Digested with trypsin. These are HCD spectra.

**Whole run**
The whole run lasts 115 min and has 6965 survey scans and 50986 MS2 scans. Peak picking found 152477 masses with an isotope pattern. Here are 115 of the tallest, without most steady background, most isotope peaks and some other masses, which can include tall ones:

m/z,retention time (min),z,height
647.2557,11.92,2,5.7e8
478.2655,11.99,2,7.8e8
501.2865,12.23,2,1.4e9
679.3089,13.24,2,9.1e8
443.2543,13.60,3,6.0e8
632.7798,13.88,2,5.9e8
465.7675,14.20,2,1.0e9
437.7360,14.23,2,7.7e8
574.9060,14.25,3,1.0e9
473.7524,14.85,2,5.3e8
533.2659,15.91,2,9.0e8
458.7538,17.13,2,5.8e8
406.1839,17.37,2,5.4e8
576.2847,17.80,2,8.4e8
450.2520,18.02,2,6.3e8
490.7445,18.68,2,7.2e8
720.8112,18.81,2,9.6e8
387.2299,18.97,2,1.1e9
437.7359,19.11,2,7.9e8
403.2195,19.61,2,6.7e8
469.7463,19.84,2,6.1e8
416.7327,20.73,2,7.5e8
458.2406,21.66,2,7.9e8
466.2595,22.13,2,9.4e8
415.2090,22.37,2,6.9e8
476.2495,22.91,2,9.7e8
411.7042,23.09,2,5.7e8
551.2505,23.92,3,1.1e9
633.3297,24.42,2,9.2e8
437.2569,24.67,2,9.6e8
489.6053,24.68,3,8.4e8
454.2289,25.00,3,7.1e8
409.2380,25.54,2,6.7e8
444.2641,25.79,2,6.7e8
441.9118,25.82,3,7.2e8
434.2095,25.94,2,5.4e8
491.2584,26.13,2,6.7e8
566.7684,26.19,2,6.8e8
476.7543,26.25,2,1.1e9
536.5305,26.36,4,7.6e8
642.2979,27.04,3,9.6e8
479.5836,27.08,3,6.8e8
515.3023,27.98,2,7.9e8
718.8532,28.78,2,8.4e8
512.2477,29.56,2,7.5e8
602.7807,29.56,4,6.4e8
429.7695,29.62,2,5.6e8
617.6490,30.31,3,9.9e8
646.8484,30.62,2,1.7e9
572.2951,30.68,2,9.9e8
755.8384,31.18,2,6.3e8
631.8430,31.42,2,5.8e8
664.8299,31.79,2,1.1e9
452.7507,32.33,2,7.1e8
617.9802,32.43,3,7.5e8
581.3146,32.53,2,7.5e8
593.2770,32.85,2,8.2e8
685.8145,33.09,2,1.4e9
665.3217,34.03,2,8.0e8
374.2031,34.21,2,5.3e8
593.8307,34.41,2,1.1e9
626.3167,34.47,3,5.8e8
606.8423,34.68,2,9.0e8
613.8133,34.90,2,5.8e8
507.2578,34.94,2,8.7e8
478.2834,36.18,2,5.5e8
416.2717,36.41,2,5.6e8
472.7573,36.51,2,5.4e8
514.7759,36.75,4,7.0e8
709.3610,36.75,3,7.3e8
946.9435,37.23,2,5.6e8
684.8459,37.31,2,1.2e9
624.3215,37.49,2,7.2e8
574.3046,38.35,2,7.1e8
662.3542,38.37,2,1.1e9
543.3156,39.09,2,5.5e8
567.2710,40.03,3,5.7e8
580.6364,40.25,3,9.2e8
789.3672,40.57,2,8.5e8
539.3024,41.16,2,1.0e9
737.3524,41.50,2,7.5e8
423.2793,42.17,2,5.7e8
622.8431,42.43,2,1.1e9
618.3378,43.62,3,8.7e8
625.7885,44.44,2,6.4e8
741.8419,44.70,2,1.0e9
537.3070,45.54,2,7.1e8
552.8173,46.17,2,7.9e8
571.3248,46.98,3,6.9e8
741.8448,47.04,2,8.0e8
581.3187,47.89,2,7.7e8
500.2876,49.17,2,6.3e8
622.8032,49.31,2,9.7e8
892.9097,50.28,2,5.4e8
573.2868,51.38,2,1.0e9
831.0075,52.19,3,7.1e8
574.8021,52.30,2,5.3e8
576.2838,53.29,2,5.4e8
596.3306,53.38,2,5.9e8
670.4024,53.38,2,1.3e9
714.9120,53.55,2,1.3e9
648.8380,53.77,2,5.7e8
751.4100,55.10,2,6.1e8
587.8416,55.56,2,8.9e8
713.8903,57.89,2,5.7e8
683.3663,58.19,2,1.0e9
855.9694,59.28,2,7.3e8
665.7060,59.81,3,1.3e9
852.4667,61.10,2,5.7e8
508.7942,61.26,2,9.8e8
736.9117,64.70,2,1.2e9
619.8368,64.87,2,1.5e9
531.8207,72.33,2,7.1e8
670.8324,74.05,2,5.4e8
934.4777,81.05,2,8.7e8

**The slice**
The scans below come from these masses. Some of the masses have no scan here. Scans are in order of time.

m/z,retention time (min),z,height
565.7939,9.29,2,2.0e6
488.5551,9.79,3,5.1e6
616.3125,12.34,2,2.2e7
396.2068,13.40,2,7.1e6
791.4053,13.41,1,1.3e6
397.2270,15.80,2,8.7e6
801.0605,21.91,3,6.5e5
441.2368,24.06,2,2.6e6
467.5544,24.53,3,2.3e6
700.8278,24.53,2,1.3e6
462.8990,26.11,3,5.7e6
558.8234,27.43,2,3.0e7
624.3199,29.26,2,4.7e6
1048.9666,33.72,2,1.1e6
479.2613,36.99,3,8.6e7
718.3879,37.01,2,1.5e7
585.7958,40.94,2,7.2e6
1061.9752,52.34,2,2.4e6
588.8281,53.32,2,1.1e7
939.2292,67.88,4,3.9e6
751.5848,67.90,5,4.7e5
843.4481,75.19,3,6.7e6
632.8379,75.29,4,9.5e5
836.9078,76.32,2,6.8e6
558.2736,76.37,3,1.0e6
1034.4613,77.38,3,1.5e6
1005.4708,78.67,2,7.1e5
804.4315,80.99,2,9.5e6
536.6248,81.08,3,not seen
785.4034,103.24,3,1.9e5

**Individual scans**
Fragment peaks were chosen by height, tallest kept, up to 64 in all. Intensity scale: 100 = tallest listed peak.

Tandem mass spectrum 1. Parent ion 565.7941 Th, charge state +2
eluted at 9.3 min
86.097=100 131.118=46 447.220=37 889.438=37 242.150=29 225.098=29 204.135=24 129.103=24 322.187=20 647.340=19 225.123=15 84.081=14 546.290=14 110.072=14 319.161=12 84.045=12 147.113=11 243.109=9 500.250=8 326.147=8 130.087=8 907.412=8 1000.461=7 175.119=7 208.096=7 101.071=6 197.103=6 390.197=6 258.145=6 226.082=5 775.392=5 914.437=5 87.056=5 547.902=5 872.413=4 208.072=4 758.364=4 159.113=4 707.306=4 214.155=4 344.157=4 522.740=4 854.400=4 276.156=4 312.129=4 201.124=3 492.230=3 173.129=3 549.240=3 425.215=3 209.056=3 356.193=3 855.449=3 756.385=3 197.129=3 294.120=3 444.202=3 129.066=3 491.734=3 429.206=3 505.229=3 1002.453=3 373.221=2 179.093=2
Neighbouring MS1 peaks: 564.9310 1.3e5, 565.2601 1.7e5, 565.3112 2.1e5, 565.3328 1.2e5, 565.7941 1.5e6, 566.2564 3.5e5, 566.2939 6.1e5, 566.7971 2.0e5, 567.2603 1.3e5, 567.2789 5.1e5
Putative peptide: LQNQTVGADGK, 0.99
Fragment assignments: 84.045 = Imm-Q-NH3, 84.081 = Imm-K-NH3, 86.097 = Imm-L/I, 87.056 = Imm-N, 101.071 = Imm-Q, 129.066 = int GA, 129.103 = y1-H2O, 130.087 = y1-NH3, 147.113 = y1, 173.129 = int TV-CO, 201.124 = int TV, 204.135 = y2, 214.155 = a2, 225.123 = b2-NH3, 242.150 = b2, 243.109 = int QN, 258.145 = int TVG, 319.161 = y3, 326.147 = int NQT-H2O, 344.157 = int NQT, 356.193 = b3, 390.197 = y4, 429.206 = y5-H2O, 447.220 = y5, 500.250 = y10-H2O^2, 546.290 = y6, 647.340 = y7, 758.364 = y8-NH3, 775.392 = y8, 872.413 = y9-NH3, 889.438 = y9, 1000.461 = y10-NH3
Another precursor seems to contribute: SHSIAMNDEK/2 at m/z 566.26, with 225.098 = b2, 276.156 = y2, 312.129 = b3, 425.215 = b4, 505.229 = y4, 707.306 = y6

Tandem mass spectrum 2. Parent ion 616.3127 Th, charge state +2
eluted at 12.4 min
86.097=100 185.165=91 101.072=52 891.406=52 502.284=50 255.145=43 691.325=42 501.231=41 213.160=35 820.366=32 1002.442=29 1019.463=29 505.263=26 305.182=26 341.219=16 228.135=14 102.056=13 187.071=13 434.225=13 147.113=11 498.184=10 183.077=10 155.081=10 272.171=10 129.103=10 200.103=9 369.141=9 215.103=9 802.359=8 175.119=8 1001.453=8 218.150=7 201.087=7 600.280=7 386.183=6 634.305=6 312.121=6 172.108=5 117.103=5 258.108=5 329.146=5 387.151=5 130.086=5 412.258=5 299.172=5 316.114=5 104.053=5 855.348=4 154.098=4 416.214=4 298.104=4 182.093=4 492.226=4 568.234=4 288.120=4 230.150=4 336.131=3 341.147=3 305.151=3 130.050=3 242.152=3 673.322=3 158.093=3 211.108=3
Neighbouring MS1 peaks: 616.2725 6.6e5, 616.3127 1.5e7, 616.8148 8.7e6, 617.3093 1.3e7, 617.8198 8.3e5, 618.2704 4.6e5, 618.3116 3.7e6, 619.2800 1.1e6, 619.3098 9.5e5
Putative peptide: IVQAEGEAESAK, 0.99
Fragment assignments: 86.097 = Imm-L/I, 101.072 = Imm-Q, 102.056 = Imm-E, 129.103 = y1-H2O, 130.086 = y1-NH3, 147.113 = y1, 172.108 = int QA-CO, 183.077 = int AE-H2O, 185.165 = a2, 187.071 = int EG, 200.103 = int QA, 201.087 = int AE, 213.160 = b2, 218.150 = y2, 228.135 = int VQ, 258.108 = int AEG, 288.120 = int AES, 298.104 = int EGE-H2O, 299.172 = int VQA, 305.182 = y3, 316.114 = int EGE, 329.146 = int QAE, 341.219 = b3, 387.151 = int AEGE, 412.258 = b4, 416.214 = y4-H2O, 434.225 = y4, 501.231 = y10-H2O^2, 505.263 = y5, 634.305 = y6, 673.322 = y7-H2O, 691.325 = y7, 802.359 = y8-H2O, 820.366 = y8, 891.406 = y9, 1001.453 = y10-H2O, 1002.442 = y10-NH3, 1019.463 = y10

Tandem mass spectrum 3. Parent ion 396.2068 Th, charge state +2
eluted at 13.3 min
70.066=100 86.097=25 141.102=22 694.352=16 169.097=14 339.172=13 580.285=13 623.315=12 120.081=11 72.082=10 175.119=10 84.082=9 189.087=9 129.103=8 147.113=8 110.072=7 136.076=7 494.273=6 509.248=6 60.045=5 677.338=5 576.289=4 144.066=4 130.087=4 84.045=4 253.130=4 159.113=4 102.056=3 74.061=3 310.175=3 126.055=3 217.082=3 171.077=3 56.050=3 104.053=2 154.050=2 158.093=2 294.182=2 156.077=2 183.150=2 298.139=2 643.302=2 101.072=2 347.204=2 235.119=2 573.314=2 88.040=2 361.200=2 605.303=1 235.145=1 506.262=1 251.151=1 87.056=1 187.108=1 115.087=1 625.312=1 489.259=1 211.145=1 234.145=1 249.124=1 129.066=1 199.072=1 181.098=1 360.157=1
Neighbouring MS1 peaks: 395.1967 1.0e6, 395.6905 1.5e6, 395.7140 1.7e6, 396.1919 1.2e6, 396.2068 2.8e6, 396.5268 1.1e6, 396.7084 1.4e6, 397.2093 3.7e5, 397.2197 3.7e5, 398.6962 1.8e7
Putative peptide: PAEFTAR, 0.95
Fragment assignments: 70.066 = Imm-P, 74.061 = Imm-T, 84.045 = Imm-E-H2O, 102.056 = Imm-E, 120.081 = Imm-F, 141.102 = a2, 158.093 = y1-NH3, 169.097 = b2, 175.119 = y1, 249.124 = int FT, 298.139 = b3, 347.204 = y3, 494.273 = y4, 605.303 = y5-H2O, 623.315 = y5, 694.352 = y6

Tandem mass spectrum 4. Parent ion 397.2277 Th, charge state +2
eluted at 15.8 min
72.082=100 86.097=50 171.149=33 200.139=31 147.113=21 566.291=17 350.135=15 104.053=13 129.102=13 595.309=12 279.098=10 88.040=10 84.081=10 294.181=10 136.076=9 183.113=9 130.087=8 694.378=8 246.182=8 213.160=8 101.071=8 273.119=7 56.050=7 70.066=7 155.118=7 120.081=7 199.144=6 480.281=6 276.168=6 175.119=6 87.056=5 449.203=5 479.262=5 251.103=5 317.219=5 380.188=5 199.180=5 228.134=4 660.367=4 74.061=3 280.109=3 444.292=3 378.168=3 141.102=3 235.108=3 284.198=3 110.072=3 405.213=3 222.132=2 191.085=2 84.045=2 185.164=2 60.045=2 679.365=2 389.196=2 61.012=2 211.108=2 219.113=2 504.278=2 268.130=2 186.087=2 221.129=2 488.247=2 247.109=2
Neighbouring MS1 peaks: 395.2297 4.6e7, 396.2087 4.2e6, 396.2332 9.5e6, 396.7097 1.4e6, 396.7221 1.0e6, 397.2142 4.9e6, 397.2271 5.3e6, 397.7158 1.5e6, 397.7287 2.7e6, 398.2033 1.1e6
Putative peptide: VVDYAVK, 0.99
Fragment assignments: 72.082 = Imm-V, 84.081 = Imm-K-NH3, 88.040 = Imm-D, 129.102 = y1-H2O, 130.087 = y1-NH3, 136.076 = Imm-Y, 147.113 = y1, 171.149 = a2, 199.144 = b2, 246.182 = y2, 317.219 = y3, 350.135 = int DYA, 378.168 = int VDY, 449.203 = int VDYA, 480.281 = y4, 595.309 = y5, 694.378 = y6

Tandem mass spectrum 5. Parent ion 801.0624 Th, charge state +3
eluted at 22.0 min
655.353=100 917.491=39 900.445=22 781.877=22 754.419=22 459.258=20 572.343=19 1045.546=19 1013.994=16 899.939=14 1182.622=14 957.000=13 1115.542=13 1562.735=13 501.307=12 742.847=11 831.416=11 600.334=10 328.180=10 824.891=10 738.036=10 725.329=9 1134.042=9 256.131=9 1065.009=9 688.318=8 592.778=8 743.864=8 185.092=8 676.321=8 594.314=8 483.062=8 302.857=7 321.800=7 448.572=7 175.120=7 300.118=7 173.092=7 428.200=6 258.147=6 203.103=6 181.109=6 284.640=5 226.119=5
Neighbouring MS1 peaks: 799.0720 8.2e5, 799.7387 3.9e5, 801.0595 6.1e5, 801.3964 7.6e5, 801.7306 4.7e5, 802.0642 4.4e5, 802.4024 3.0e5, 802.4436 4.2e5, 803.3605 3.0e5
Putative peptide: ATTTDIHVHQDHQYVPQASPR, 0.99
Fragment assignments: 173.092 = b2, 175.120 = y1, 185.092 = int SP, 203.103 = int TT, 226.119 = int PQ, 256.131 = b3-H2O, 328.180 = y6^2, 655.353 = y6, 742.847 = b13^2, 754.419 = y7, 781.877 = y13^2, 831.416 = y14^2, 899.939 = y15^2, 900.445 = y15^2 isotope, 917.491 = y8, 1013.994 = y17^2, 1045.546 = y9, 1562.735 = y13

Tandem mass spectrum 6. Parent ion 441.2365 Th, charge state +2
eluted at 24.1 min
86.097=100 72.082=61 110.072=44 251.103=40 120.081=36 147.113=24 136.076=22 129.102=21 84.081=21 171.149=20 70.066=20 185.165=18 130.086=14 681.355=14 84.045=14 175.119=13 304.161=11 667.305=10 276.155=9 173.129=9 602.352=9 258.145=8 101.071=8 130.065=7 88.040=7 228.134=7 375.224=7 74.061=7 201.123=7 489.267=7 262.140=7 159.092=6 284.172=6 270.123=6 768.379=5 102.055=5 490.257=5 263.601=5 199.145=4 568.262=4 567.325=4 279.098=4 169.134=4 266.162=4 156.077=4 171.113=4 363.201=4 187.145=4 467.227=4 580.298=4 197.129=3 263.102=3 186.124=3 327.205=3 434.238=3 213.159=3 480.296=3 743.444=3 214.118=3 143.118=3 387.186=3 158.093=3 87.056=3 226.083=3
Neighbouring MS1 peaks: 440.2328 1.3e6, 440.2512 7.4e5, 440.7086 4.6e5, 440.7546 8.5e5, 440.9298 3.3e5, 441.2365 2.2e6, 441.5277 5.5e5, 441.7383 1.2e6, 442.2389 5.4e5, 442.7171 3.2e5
Putative peptide: LSIYEEK, 0.99
Fragment assignments: 84.045 = Imm-E-H2O, 84.081 = Imm-K-NH3, 86.097 = Imm-L/I, 102.055 = Imm-E, 129.102 = y1-H2O, 130.086 = y1-NH3, 136.076 = Imm-Y, 147.113 = y1, 173.129 = a2, 201.123 = b2, 258.145 = y2-H2O, 276.155 = y2, 387.186 = y3-H2O, 568.262 = y4, 768.379 = y6

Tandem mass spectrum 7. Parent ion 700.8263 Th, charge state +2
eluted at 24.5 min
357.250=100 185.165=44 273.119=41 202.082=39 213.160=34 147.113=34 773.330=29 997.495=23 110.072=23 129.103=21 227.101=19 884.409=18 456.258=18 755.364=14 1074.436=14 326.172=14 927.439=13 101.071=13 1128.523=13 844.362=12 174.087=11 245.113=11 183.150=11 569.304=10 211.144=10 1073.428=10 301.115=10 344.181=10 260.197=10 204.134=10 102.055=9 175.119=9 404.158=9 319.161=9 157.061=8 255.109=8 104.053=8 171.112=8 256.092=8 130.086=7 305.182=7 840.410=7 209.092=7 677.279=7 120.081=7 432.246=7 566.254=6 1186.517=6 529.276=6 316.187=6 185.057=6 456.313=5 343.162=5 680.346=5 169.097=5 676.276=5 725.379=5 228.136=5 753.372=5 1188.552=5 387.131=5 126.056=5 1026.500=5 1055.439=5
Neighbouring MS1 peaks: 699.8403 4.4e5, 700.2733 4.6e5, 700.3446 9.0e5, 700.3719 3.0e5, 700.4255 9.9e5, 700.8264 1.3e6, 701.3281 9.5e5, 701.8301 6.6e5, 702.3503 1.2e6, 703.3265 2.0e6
Putative peptide: NSAMLEGEHLDGK, 0.99
Fragment assignments: 102.055 = Imm-E, 104.053 = Imm-M, 110.072 = Imm-H, 129.103 = y1-H2O, 130.086 = y1-NH3, 147.113 = y1, 174.087 = a2, 185.057 = b2-NH3, 202.082 = b2, 204.134 = y2, 255.109 = b3-H2O, 256.092 = b3-NH3, 273.119 = b3, 319.161 = y3, 387.131 = b4-NH3, 404.158 = b4, 432.246 = y4, 569.304 = y5, 755.364 = y7, 884.409 = y8, 997.495 = y9

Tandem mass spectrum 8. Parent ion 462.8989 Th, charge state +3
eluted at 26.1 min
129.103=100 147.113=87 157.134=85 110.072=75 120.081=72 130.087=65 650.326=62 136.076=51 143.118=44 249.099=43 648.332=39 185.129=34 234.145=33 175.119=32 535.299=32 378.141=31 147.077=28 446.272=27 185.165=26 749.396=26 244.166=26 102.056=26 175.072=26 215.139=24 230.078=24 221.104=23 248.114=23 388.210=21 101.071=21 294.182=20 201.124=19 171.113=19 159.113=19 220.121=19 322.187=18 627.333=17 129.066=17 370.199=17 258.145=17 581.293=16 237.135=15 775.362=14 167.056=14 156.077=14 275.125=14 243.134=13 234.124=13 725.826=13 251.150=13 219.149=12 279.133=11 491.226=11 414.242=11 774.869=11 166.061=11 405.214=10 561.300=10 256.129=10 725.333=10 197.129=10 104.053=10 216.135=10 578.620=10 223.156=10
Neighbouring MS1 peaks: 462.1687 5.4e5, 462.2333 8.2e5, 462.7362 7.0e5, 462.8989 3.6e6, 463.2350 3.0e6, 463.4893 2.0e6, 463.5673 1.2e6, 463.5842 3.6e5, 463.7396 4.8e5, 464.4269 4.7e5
Putative peptide: unassigned

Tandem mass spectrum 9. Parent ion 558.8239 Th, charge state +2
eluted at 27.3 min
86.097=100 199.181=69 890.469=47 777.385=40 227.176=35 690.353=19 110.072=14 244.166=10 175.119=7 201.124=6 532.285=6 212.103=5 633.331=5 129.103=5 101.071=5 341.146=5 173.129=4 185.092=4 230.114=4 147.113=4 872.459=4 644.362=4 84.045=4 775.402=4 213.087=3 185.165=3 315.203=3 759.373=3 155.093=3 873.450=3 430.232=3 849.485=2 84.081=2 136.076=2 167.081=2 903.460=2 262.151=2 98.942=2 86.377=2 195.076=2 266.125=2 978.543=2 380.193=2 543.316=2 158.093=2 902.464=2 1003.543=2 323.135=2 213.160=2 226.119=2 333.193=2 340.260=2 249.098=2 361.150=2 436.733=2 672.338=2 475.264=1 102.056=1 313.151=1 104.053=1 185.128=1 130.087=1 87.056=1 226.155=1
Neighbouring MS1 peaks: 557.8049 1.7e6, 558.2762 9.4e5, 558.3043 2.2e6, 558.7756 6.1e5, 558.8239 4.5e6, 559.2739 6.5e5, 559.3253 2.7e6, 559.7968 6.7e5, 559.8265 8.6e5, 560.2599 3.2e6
Putative peptide: LILSGTGNVSR, 0.99
Fragment assignments: 86.097 = Imm-L/I, 87.056 = Imm-N, 158.093 = y1-NH3, 173.129 = int LS-CO, 175.119 = y1, 199.181 = a2, 201.124 = int LS, 227.176 = b2, 262.151 = y2, 340.260 = b3, 380.193 = y8-H2O^2, 436.733 = y9-H2O^2, 475.264 = y4, 532.285 = y5, 633.331 = y6, 672.338 = y7-H2O, 690.353 = y7, 759.373 = y8-H2O, 777.385 = y8, 872.459 = y9-H2O, 873.450 = y9-NH3, 890.469 = y9

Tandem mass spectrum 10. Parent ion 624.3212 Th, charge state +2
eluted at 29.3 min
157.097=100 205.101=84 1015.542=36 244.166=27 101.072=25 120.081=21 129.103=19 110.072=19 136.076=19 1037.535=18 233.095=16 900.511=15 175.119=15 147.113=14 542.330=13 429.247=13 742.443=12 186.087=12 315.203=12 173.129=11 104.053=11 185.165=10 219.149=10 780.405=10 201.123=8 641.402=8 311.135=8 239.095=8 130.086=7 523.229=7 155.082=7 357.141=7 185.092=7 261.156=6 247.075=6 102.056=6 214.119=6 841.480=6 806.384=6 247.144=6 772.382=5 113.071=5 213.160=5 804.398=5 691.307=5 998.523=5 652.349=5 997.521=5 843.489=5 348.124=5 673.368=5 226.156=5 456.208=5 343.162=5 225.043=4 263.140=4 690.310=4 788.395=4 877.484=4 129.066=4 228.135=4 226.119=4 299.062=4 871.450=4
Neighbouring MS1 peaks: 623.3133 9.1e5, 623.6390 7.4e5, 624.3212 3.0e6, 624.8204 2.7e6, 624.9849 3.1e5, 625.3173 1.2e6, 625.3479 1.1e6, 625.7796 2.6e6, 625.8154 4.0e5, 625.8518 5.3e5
Putative peptide: TMDGTTVLNAPK, 0.99
Fragment assignments: 104.053 = Imm-M, 129.103 = y1-H2O, 130.086 = y1-NH3, 147.113 = y1, 205.101 = a2, 226.156 = y2-H2O, 233.095 = b2, 244.166 = y2, 315.203 = y3, 348.124 = b3, 429.247 = y4, 542.330 = y5, 641.402 = y6, 742.443 = y7, 843.489 = y8, 900.511 = y9, 997.521 = y10-H2O, 998.523 = y10-NH3, 1015.542 = y10

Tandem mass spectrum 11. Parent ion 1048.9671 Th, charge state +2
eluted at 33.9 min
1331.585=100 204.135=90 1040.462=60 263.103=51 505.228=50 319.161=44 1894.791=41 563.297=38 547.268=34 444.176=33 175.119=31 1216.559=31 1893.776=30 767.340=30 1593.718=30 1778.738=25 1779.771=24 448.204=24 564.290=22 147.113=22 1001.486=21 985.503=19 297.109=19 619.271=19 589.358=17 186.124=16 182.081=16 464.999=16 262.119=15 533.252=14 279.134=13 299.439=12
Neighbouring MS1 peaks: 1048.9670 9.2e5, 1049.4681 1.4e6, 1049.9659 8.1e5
Putative peptide: ASMTRPENLSEDFNGEDGK, 0.99
Fragment assignments: 147.113 = y1, 186.124 = y2-H2O, 204.135 = y2, 262.119 = a3, 263.103 = int DF, 319.161 = y3, 448.204 = y4, 505.228 = y5, 547.268 = b5, 619.271 = y6, 1040.462 = prec-NH3^2, 1216.559 = b11, 1331.585 = b12, 1778.738 = b16, 1893.776 = b17, 1894.791 = b17 isotope

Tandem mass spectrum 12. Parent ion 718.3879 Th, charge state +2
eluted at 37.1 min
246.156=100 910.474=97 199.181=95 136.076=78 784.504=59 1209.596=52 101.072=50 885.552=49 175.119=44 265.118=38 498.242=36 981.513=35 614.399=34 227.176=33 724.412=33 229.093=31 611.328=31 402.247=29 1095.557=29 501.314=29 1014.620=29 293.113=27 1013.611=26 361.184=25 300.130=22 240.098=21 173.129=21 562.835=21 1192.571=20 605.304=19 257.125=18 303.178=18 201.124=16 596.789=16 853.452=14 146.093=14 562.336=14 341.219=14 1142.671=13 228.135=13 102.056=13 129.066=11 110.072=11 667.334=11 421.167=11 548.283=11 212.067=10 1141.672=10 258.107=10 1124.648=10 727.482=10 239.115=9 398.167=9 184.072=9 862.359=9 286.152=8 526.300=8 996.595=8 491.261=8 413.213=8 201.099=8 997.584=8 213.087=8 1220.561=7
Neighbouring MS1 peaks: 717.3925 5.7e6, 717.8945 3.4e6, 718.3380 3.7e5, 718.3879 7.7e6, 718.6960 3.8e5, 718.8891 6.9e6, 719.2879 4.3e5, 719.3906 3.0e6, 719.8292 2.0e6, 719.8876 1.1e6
Putative peptide: LINNAGELLHDAR, 0.99
Fragment assignments: 101.072 = int AG-CO, 102.056 = Imm-E, 110.072 = Imm-H, 129.066 = int AG, 175.119 = y1, 199.181 = a2, 201.099 = int NN-CO, 227.176 = b2, 228.135 = int IN, 229.093 = int NN, 240.098 = int AGE-H2O, 246.156 = y2, 258.107 = int AGE, 300.130 = int NNA, 341.219 = b3, 361.184 = y3, 413.213 = int INNA, 491.261 = y9^2, 498.242 = y4, 526.300 = b5, 548.283 = y10^2, 596.789 = y11-NH3^2, 605.304 = y11^2, 611.328 = y5, 724.412 = y6, 853.452 = y7, 910.474 = y8, 981.513 = y9, 1095.557 = y10, 1192.571 = y11-NH3, 1209.596 = y11

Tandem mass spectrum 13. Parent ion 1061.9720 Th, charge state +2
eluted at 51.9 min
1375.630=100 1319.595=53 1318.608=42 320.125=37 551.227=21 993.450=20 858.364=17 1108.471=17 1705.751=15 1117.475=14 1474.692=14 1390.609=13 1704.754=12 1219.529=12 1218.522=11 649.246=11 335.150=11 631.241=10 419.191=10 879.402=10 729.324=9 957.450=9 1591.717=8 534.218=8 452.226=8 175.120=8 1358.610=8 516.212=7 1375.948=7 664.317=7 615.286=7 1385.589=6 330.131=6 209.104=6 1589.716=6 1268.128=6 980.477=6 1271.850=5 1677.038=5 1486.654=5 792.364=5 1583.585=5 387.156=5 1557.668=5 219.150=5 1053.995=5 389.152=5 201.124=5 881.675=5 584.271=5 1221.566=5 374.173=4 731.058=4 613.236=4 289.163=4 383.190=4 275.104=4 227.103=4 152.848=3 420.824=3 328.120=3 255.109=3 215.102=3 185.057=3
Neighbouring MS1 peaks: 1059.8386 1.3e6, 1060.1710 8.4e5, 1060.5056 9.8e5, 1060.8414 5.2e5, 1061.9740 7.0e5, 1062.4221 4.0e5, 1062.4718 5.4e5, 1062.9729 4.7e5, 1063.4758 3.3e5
Putative peptide: DGFVDDVGPIDNSQISEC(cam)R, 0.99
Fragment assignments: 175.120 = y1, 201.124 = int IS, 215.102 = int VD, 320.125 = b3, 330.131 = int VDD, 335.150 = y2, 419.191 = b4, 516.212 = b5-H2O, 534.218 = b5, 551.227 = y4, 631.241 = b6-H2O, 649.246 = b6, 664.317 = y5, 792.364 = y6, 879.402 = y7, 993.450 = y8, 1108.471 = y9, 1221.566 = y10, 1318.608 = y11, 1358.610 = y12-NH3, 1375.630 = y12, 1474.692 = y13, 1589.716 = y14, 1704.754 = y15, 1705.751 = y15 isotope

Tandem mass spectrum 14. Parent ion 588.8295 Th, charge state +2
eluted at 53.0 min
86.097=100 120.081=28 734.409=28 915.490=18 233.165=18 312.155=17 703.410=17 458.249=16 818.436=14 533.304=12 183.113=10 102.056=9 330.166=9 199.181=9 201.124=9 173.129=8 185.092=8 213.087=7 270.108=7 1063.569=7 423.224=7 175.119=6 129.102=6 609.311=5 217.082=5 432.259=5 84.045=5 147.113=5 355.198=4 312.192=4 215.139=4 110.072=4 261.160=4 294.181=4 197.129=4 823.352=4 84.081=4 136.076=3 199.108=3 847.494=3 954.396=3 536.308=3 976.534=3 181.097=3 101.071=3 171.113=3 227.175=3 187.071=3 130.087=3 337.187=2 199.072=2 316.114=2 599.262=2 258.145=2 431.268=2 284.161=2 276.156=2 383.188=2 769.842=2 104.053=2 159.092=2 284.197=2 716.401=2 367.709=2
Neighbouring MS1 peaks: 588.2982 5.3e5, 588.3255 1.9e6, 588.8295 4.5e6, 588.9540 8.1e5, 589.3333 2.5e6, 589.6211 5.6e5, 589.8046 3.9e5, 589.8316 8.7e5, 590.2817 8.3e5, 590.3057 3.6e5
Putative peptide: ISEIPTLFEK, 0.99
Fragment assignments: 84.045 = Imm-E-H2O, 84.081 = Imm-K-NH3, 86.097 = Imm-L/I, 102.056 = Imm-E, 120.081 = Imm-F, 129.102 = y1-H2O, 130.087 = y1-NH3, 147.113 = y1, 171.113 = int PT-CO, 173.129 = a2, 181.097 = int PT-H2O, 183.113 = b2-H2O, 197.129 = int TL-H2O, 199.072 = int SE-H2O, 199.108 = int PT, 201.124 = b2, 215.139 = int TL, 217.082 = int SE, 258.145 = y2-H2O, 276.156 = y2, 294.181 = int IPT-H2O, 312.155 = b3-H2O, 312.192 = int IPT, 330.166 = b3, 367.709 = y6^2, 423.224 = y3, 536.308 = y4, 716.401 = y6-H2O, 734.409 = y6, 847.494 = y7, 976.534 = y8, 1063.569 = y9
Another precursor seems to contribute: LFPDGLTGLSR/2 at m/z 588.33, with 175.119 = y1, 261.160 = b2, 432.259 = y4, 533.304 = y5, 703.410 = y7, 818.436 = y8, 915.490 = y9

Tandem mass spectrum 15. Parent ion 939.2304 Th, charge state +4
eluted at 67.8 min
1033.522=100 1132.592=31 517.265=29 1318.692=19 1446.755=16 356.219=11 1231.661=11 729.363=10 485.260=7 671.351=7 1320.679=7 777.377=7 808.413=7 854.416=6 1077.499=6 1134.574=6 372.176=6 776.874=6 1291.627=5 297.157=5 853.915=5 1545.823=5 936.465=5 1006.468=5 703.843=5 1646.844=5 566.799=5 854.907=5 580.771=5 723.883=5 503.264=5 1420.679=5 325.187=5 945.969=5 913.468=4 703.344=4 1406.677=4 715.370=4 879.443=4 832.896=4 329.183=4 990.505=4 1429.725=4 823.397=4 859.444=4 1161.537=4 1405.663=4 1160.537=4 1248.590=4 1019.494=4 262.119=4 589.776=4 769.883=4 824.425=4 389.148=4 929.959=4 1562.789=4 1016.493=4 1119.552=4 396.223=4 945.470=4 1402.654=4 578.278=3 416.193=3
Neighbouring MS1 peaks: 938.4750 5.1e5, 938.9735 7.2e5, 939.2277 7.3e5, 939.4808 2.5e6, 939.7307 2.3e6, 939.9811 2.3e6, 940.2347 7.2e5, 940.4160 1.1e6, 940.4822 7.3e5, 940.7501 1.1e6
Putative peptide: LEIEPVQVSHDQDATLNFATVQSVVPGAHGLYYR, 0.90
Fragment assignments: 262.119 = int NF, 325.187 = int PVQ, 329.183 = int TLN, 356.219 = b3, 372.176 = int EIE, 485.260 = b4, 517.265 = y9^2, 566.799 = b10^2, 671.351 = y5, 715.370 = y13-NH3^2, 723.883 = y13^2, 808.413 = y6, 823.397 = b15-NH3^2, 859.444 = y16^2, 879.443 = y7, 936.465 = y8, 945.470 = b17^2, 945.969 = b17^2 isotope, 1016.493 = y9-NH3, 1033.522 = y9, 1132.592 = b10, 1231.661 = y11, 1318.692 = y12, 1429.725 = y13-NH3, 1446.755 = y13, 1545.823 = y14, 1646.844 = y15

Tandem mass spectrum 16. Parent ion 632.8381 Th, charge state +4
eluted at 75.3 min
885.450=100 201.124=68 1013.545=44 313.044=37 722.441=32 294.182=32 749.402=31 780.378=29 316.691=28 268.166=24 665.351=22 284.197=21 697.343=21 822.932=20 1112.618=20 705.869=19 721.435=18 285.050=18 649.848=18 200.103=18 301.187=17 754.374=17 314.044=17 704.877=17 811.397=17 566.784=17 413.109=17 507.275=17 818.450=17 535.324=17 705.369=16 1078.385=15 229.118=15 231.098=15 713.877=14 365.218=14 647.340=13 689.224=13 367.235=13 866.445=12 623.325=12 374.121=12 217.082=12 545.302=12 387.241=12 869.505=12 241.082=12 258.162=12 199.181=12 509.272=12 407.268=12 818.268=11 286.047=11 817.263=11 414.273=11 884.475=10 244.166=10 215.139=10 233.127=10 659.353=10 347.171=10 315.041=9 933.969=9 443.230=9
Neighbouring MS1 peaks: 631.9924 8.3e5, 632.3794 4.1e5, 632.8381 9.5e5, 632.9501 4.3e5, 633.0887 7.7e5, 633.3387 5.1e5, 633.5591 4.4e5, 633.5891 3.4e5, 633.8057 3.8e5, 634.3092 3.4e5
Putative peptide: LGILTEEQFAQWVKPENMLGPK, 0.99
Fragment assignments: 244.166 = y2, 268.166 = int LGP, 284.197 = b3, 301.187 = y3, 347.171 = int QFA, 414.273 = y4, 443.230 = y8^2, 507.275 = y9^2, 545.302 = y5, 649.848 = y11^2, 659.353 = y6, 704.877 = y12-H2O^2, 705.369 = y12-NH3^2, 705.869 = y12-NH3^2 isotope, 713.877 = y12^2, 749.402 = y13^2, 822.932 = y14^2, 884.475 = b8, 885.450 = y8, 1013.545 = y9, 1112.618 = y10

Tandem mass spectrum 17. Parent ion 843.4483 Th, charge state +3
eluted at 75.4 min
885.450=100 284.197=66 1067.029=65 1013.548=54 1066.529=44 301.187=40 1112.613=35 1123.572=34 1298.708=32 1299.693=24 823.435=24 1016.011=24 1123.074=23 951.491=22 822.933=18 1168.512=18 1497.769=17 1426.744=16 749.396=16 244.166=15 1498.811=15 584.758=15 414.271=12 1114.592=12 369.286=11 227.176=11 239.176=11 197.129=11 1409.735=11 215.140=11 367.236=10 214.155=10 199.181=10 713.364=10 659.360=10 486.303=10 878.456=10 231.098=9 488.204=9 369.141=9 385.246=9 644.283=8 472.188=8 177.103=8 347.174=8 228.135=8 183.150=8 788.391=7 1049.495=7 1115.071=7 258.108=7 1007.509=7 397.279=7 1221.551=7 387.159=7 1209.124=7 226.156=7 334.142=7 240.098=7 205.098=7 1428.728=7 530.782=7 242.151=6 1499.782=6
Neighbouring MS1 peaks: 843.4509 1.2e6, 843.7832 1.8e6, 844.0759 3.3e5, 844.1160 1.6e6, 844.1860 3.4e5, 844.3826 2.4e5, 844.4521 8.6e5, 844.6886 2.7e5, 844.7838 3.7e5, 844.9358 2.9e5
Same neutral mass as scan 16, in a different charge state and at about the same time. Recurring here: that scan's y3, y4, y6, y8, y9, y10, y13^2 and y14^2.
Putative peptide: LGILTEEQFAQWVKPENMLGPK, 0.99
Fragment assignments: 197.129 = int LT-H2O, 199.181 = int IL-CO, 215.140 = int LT, 226.156 = y2-H2O, 227.176 = int IL, 231.098 = int TE, 240.098 = int EQ-H2O, 244.166 = y2, 258.108 = int EQ, 284.197 = b3, 301.187 = y3, 347.174 = int QFA, 369.286 = a4, 385.246 = int GILT, 397.279 = b4, 414.271 = y4, 472.188 = int PENM, 659.360 = y6, 749.396 = y13^2, 788.391 = y7, 822.933 = y14^2, 823.435 = y14^2 isotope, 878.456 = y15-NH3^2, 885.450 = y8, 951.491 = y16^2, 1007.509 = y17-NH3^2, 1013.548 = y9, 1016.011 = y17^2, 1066.529 = y18^2, 1067.029 = y18^2 isotope, 1112.613 = y10, 1114.592 = b19^2, 1123.074 = y19^2, 1123.572 = y19^2 isotope, 1298.708 = y11, 1409.735 = y12-NH3, 1426.744 = y12, 1497.769 = y13

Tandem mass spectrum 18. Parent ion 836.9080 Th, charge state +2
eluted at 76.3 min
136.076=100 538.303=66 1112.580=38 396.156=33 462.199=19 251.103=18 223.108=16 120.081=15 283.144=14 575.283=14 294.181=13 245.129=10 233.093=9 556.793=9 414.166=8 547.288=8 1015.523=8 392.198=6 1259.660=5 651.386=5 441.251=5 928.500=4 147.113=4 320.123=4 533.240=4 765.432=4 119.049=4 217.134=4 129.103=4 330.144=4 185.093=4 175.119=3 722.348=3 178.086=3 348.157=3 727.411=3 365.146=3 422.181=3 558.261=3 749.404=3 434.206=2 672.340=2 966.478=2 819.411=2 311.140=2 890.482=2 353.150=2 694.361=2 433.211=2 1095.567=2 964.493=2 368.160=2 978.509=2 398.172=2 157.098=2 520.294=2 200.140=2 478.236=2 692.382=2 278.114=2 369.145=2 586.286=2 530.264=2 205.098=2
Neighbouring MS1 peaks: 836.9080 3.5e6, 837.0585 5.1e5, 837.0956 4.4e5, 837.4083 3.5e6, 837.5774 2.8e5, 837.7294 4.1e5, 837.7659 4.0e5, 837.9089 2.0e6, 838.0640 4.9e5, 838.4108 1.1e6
Putative peptide: YSYFPSYNIPFFK, 0.99
Fragment assignments: 120.081 = Imm-F, 129.103 = y1-H2O, 136.076 = Imm-Y, 147.113 = y1, 157.098 = int PS-CO, 185.093 = int PS, 217.134 = int FP-CO, 223.108 = a2, 233.093 = b2-H2O, 245.129 = int FP, 251.103 = b2, 278.114 = int YN, 283.144 = int YF-CO, 294.181 = y2, 311.140 = int YF, 330.144 = int PSY-H2O, 348.157 = int PSY, 365.146 = int SYN, 392.198 = int PFF, 396.156 = b3-H2O, 398.172 = int SYF, 414.166 = b3, 441.251 = y3, 462.199 = int PSYN, 520.294 = y4-H2O, 538.303 = y4, 556.793 = y9^2, 575.283 = int PSYNI, 651.386 = y5, 672.340 = int PSYNIP, 765.432 = y6, 928.500 = y7, 1015.523 = y8, 1112.580 = y9

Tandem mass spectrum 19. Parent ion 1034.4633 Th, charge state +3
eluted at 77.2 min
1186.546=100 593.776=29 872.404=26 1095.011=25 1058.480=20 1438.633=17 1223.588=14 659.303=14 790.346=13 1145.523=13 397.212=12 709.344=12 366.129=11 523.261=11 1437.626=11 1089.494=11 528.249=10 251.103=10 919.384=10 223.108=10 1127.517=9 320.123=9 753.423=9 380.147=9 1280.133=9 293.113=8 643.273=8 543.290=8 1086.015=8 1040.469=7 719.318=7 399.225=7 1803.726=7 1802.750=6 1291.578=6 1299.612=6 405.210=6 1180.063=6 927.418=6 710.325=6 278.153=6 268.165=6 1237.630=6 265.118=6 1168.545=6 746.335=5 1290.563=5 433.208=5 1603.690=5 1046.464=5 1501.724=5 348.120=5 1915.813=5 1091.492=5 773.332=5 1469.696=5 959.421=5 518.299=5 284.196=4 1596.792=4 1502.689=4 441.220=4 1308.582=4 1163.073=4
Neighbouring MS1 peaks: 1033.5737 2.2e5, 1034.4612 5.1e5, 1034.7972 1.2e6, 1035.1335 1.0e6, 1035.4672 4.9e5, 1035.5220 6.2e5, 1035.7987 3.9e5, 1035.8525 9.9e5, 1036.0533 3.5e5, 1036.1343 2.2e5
Putative peptide: VTGHQWYWSYEYSDIPGLEFDSYMK, 0.99
Fragment assignments: 223.108 = int SY-CO, 251.103 = int SY, 265.118 = int YE-CO, 268.165 = int IPG, 278.153 = y2, 293.113 = int YE, 348.120 = int YSD-H2O, 366.129 = int YSD, 380.147 = int SYE, 397.212 = int PGLE, 441.220 = y3, 523.261 = b5, 528.249 = y4, 593.776 = y10^2, 643.273 = y5, 659.303 = int PGLEFD, 709.344 = b6, 719.318 = b11^2, 773.332 = y6-NH3, 790.346 = y6, 872.404 = b7, 919.384 = y7, 1040.469 = b8-H2O, 1058.480 = b8, 1089.494 = y9, 1127.517 = b9-H2O, 1145.523 = b9, 1168.545 = y10-H2O, 1186.546 = y10, 1290.563 = b10-H2O, 1299.612 = y11, 1308.582 = b10, 1437.626 = b11, 1438.633 = b11 isotope, 1802.750 = b14, 1915.813 = b15

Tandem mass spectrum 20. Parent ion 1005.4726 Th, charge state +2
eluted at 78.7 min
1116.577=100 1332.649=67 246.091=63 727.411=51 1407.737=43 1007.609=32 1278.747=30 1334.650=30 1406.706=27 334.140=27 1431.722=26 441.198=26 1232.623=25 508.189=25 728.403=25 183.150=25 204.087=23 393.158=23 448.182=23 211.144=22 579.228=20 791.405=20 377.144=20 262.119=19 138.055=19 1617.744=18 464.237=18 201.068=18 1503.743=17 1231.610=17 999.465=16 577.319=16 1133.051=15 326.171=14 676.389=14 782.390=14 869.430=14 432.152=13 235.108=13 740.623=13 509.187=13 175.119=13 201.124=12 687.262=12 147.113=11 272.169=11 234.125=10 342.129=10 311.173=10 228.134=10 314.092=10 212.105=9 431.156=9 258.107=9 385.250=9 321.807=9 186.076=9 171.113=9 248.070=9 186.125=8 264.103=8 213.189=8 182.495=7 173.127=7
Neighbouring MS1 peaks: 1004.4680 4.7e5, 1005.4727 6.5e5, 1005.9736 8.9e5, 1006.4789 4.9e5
Putative peptide: MNFDAVTDPLDDVLESTK, 0.99
Fragment assignments: 147.113 = y1, 246.091 = b2, 326.171 = int DPL, 334.140 = int FDA, 377.144 = int NFD, 393.158 = b3, 441.198 = int DPLD, 448.182 = int NFDA, 464.237 = y4, 508.189 = b4, 577.319 = y5, 579.228 = b5, 676.389 = y6, 791.405 = y7, 1116.577 = y10, 1231.610 = y11, 1332.649 = y12, 1431.722 = y13

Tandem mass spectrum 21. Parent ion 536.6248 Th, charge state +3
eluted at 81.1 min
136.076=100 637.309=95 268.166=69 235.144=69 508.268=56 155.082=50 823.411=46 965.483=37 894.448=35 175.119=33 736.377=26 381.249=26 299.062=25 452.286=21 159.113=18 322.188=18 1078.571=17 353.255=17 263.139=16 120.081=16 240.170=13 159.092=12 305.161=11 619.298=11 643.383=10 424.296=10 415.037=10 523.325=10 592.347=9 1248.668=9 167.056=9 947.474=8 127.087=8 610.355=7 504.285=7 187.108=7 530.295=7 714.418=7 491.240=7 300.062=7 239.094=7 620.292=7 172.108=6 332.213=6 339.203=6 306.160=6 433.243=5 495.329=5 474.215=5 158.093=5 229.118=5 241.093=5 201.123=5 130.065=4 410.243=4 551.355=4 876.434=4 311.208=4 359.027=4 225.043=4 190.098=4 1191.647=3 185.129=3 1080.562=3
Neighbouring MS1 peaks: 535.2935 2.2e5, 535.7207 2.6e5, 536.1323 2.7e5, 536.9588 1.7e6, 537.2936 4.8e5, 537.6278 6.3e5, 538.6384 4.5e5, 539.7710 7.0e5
Putative peptide: VYPGLLAASVEWFR, 0.99
Fragment assignments: 120.081 = Imm-F, 127.087 = int PG-CO, 136.076 = Imm-Y, 155.082 = int PG, 158.093 = y1-NH3, 159.092 = Imm-W, 159.113 = int SV-CO, 175.119 = y1, 185.129 = int LA, 187.108 = int SV, 201.123 = int VE-CO, 229.118 = int VE, 235.144 = a2, 263.139 = b2, 268.166 = int PGL, 305.161 = y2-NH3, 322.188 = y2, 381.249 = int PGLL, 452.286 = int PGLLA, 491.240 = y3-NH3, 508.268 = y3, 523.325 = int PGLLAA, 530.295 = b5, 619.298 = y4-H2O, 637.309 = y4, 643.383 = b6, 714.418 = b7, 736.377 = y5, 823.411 = y6, 876.434 = y7-H2O, 894.448 = y7, 947.474 = y8-H2O, 965.483 = y8, 1078.571 = y9, 1191.647 = y10, 1248.668 = y11

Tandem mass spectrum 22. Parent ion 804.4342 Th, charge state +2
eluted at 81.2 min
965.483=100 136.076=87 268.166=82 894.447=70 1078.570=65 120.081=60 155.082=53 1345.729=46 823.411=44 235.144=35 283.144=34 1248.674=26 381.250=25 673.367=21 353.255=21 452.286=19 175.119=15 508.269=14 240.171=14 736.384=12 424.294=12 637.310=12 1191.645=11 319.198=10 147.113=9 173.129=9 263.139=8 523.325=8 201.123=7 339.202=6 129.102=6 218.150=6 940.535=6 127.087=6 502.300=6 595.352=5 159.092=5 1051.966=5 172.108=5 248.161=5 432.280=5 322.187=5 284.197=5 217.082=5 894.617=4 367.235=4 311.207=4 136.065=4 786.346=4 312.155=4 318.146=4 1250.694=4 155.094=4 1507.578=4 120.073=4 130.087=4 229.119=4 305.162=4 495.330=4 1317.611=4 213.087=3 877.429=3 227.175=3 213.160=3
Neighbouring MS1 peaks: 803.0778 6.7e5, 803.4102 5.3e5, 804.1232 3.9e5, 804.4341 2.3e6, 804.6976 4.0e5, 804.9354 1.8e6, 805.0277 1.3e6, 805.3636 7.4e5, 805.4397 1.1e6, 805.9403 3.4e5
The same neutral mass as scan 21, at another charge and at about the same time. The peaks in common include scan 21's y4, y5, y6, y7, y8, y9, y10 and y11.
Putative peptide: VYPGLLAASVEWFR, 0.99
Fragment assignments: 120.081 = Imm-F, 127.087 = int PG-CO, 136.076 = Imm-Y, 155.082 = int PG, 159.092 = Imm-W, 175.119 = y1, 201.123 = int VE-CO, 227.175 = int LL, 229.119 = int VE, 235.144 = a2, 263.139 = b2, 268.166 = int PGL, 284.197 = int GLL, 305.162 = y2-NH3, 318.146 = int YPG, 322.187 = y2, 381.250 = int PGLL, 452.286 = int PGLLA, 508.269 = y3, 523.325 = int PGLLAA, 637.310 = y4, 673.367 = y12^2, 736.384 = y5, 823.411 = y6, 877.429 = y7-NH3, 894.447 = y7, 965.483 = y8, 1078.570 = y9, 1191.645 = y10, 1248.674 = y11, 1345.729 = y12

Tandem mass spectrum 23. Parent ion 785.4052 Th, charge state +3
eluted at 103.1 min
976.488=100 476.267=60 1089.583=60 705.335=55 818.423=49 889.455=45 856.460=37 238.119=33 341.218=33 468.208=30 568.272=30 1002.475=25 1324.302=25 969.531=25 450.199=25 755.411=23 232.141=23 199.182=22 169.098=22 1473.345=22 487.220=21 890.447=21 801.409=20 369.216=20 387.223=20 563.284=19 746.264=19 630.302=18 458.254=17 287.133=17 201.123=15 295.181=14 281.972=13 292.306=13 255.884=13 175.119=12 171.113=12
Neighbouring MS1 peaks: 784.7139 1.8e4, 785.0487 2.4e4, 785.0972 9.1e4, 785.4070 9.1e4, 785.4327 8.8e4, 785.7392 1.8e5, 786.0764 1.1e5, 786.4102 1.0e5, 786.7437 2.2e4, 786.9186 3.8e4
Putative peptide: (ac)-STPTGLPALNGDVLSAINDMIGR, 0.90
Fragment assignments: 169.098 = int PA, 171.113 = int GL, 175.119 = y1, 201.123 = int LS, 232.141 = y2, 369.216 = int PTGL, 458.254 = y4-H2O, 468.208 = b5-H2O, 476.267 = y4, 568.272 = int PALNGD, 705.335 = y6, 818.423 = y7, 889.455 = y8, 976.488 = y9, 1089.583 = y10

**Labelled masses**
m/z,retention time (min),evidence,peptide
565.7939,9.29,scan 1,LQNQTVGADGK
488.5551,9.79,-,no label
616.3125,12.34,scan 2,IVQAEGEAESAK
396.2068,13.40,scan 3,PAEFTAR
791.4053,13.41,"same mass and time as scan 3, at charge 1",PAEFTAR
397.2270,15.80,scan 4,VVDYAVK
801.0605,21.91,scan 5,ATTTDIHVHQDHQYVPQASPR
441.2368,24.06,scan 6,LSIYEEK
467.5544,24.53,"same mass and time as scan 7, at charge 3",NSAMLEGEHLDGK
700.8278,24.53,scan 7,NSAMLEGEHLDGK
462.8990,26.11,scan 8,no label
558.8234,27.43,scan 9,LILSGTGNVSR
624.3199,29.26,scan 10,TMDGTTVLNAPK
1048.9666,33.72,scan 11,ASMTRPENLSEDFNGEDGK
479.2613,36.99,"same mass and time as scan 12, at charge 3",LINNAGELLHDAR
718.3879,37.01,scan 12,LINNAGELLHDAR
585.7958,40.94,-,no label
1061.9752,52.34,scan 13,DGFVDDVGPIDNSQISEC(cam)R
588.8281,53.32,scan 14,ISEIPTLFEK
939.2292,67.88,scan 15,LEIEPVQVSHDQDATLNFATVQSVVPGAHGLYYR
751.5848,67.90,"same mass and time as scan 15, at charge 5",LEIEPVQVSHDQDATLNFATVQSVVPGAHGLYYR
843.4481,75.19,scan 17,LGILTEEQFAQWVKPENMLGPK
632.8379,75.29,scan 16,LGILTEEQFAQWVKPENMLGPK
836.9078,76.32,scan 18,YSYFPSYNIPFFK
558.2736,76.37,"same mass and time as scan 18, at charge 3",YSYFPSYNIPFFK
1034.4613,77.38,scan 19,VTGHQWYWSYEYSDIPGLEFDSYMK
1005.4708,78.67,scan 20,MNFDAVTDPLDDVLESTK
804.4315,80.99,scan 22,VYPGLLAASVEWFR
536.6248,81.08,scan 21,VYPGLLAASVEWFR
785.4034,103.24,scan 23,(ac)-STPTGLPALNGDVLSAINDMIGR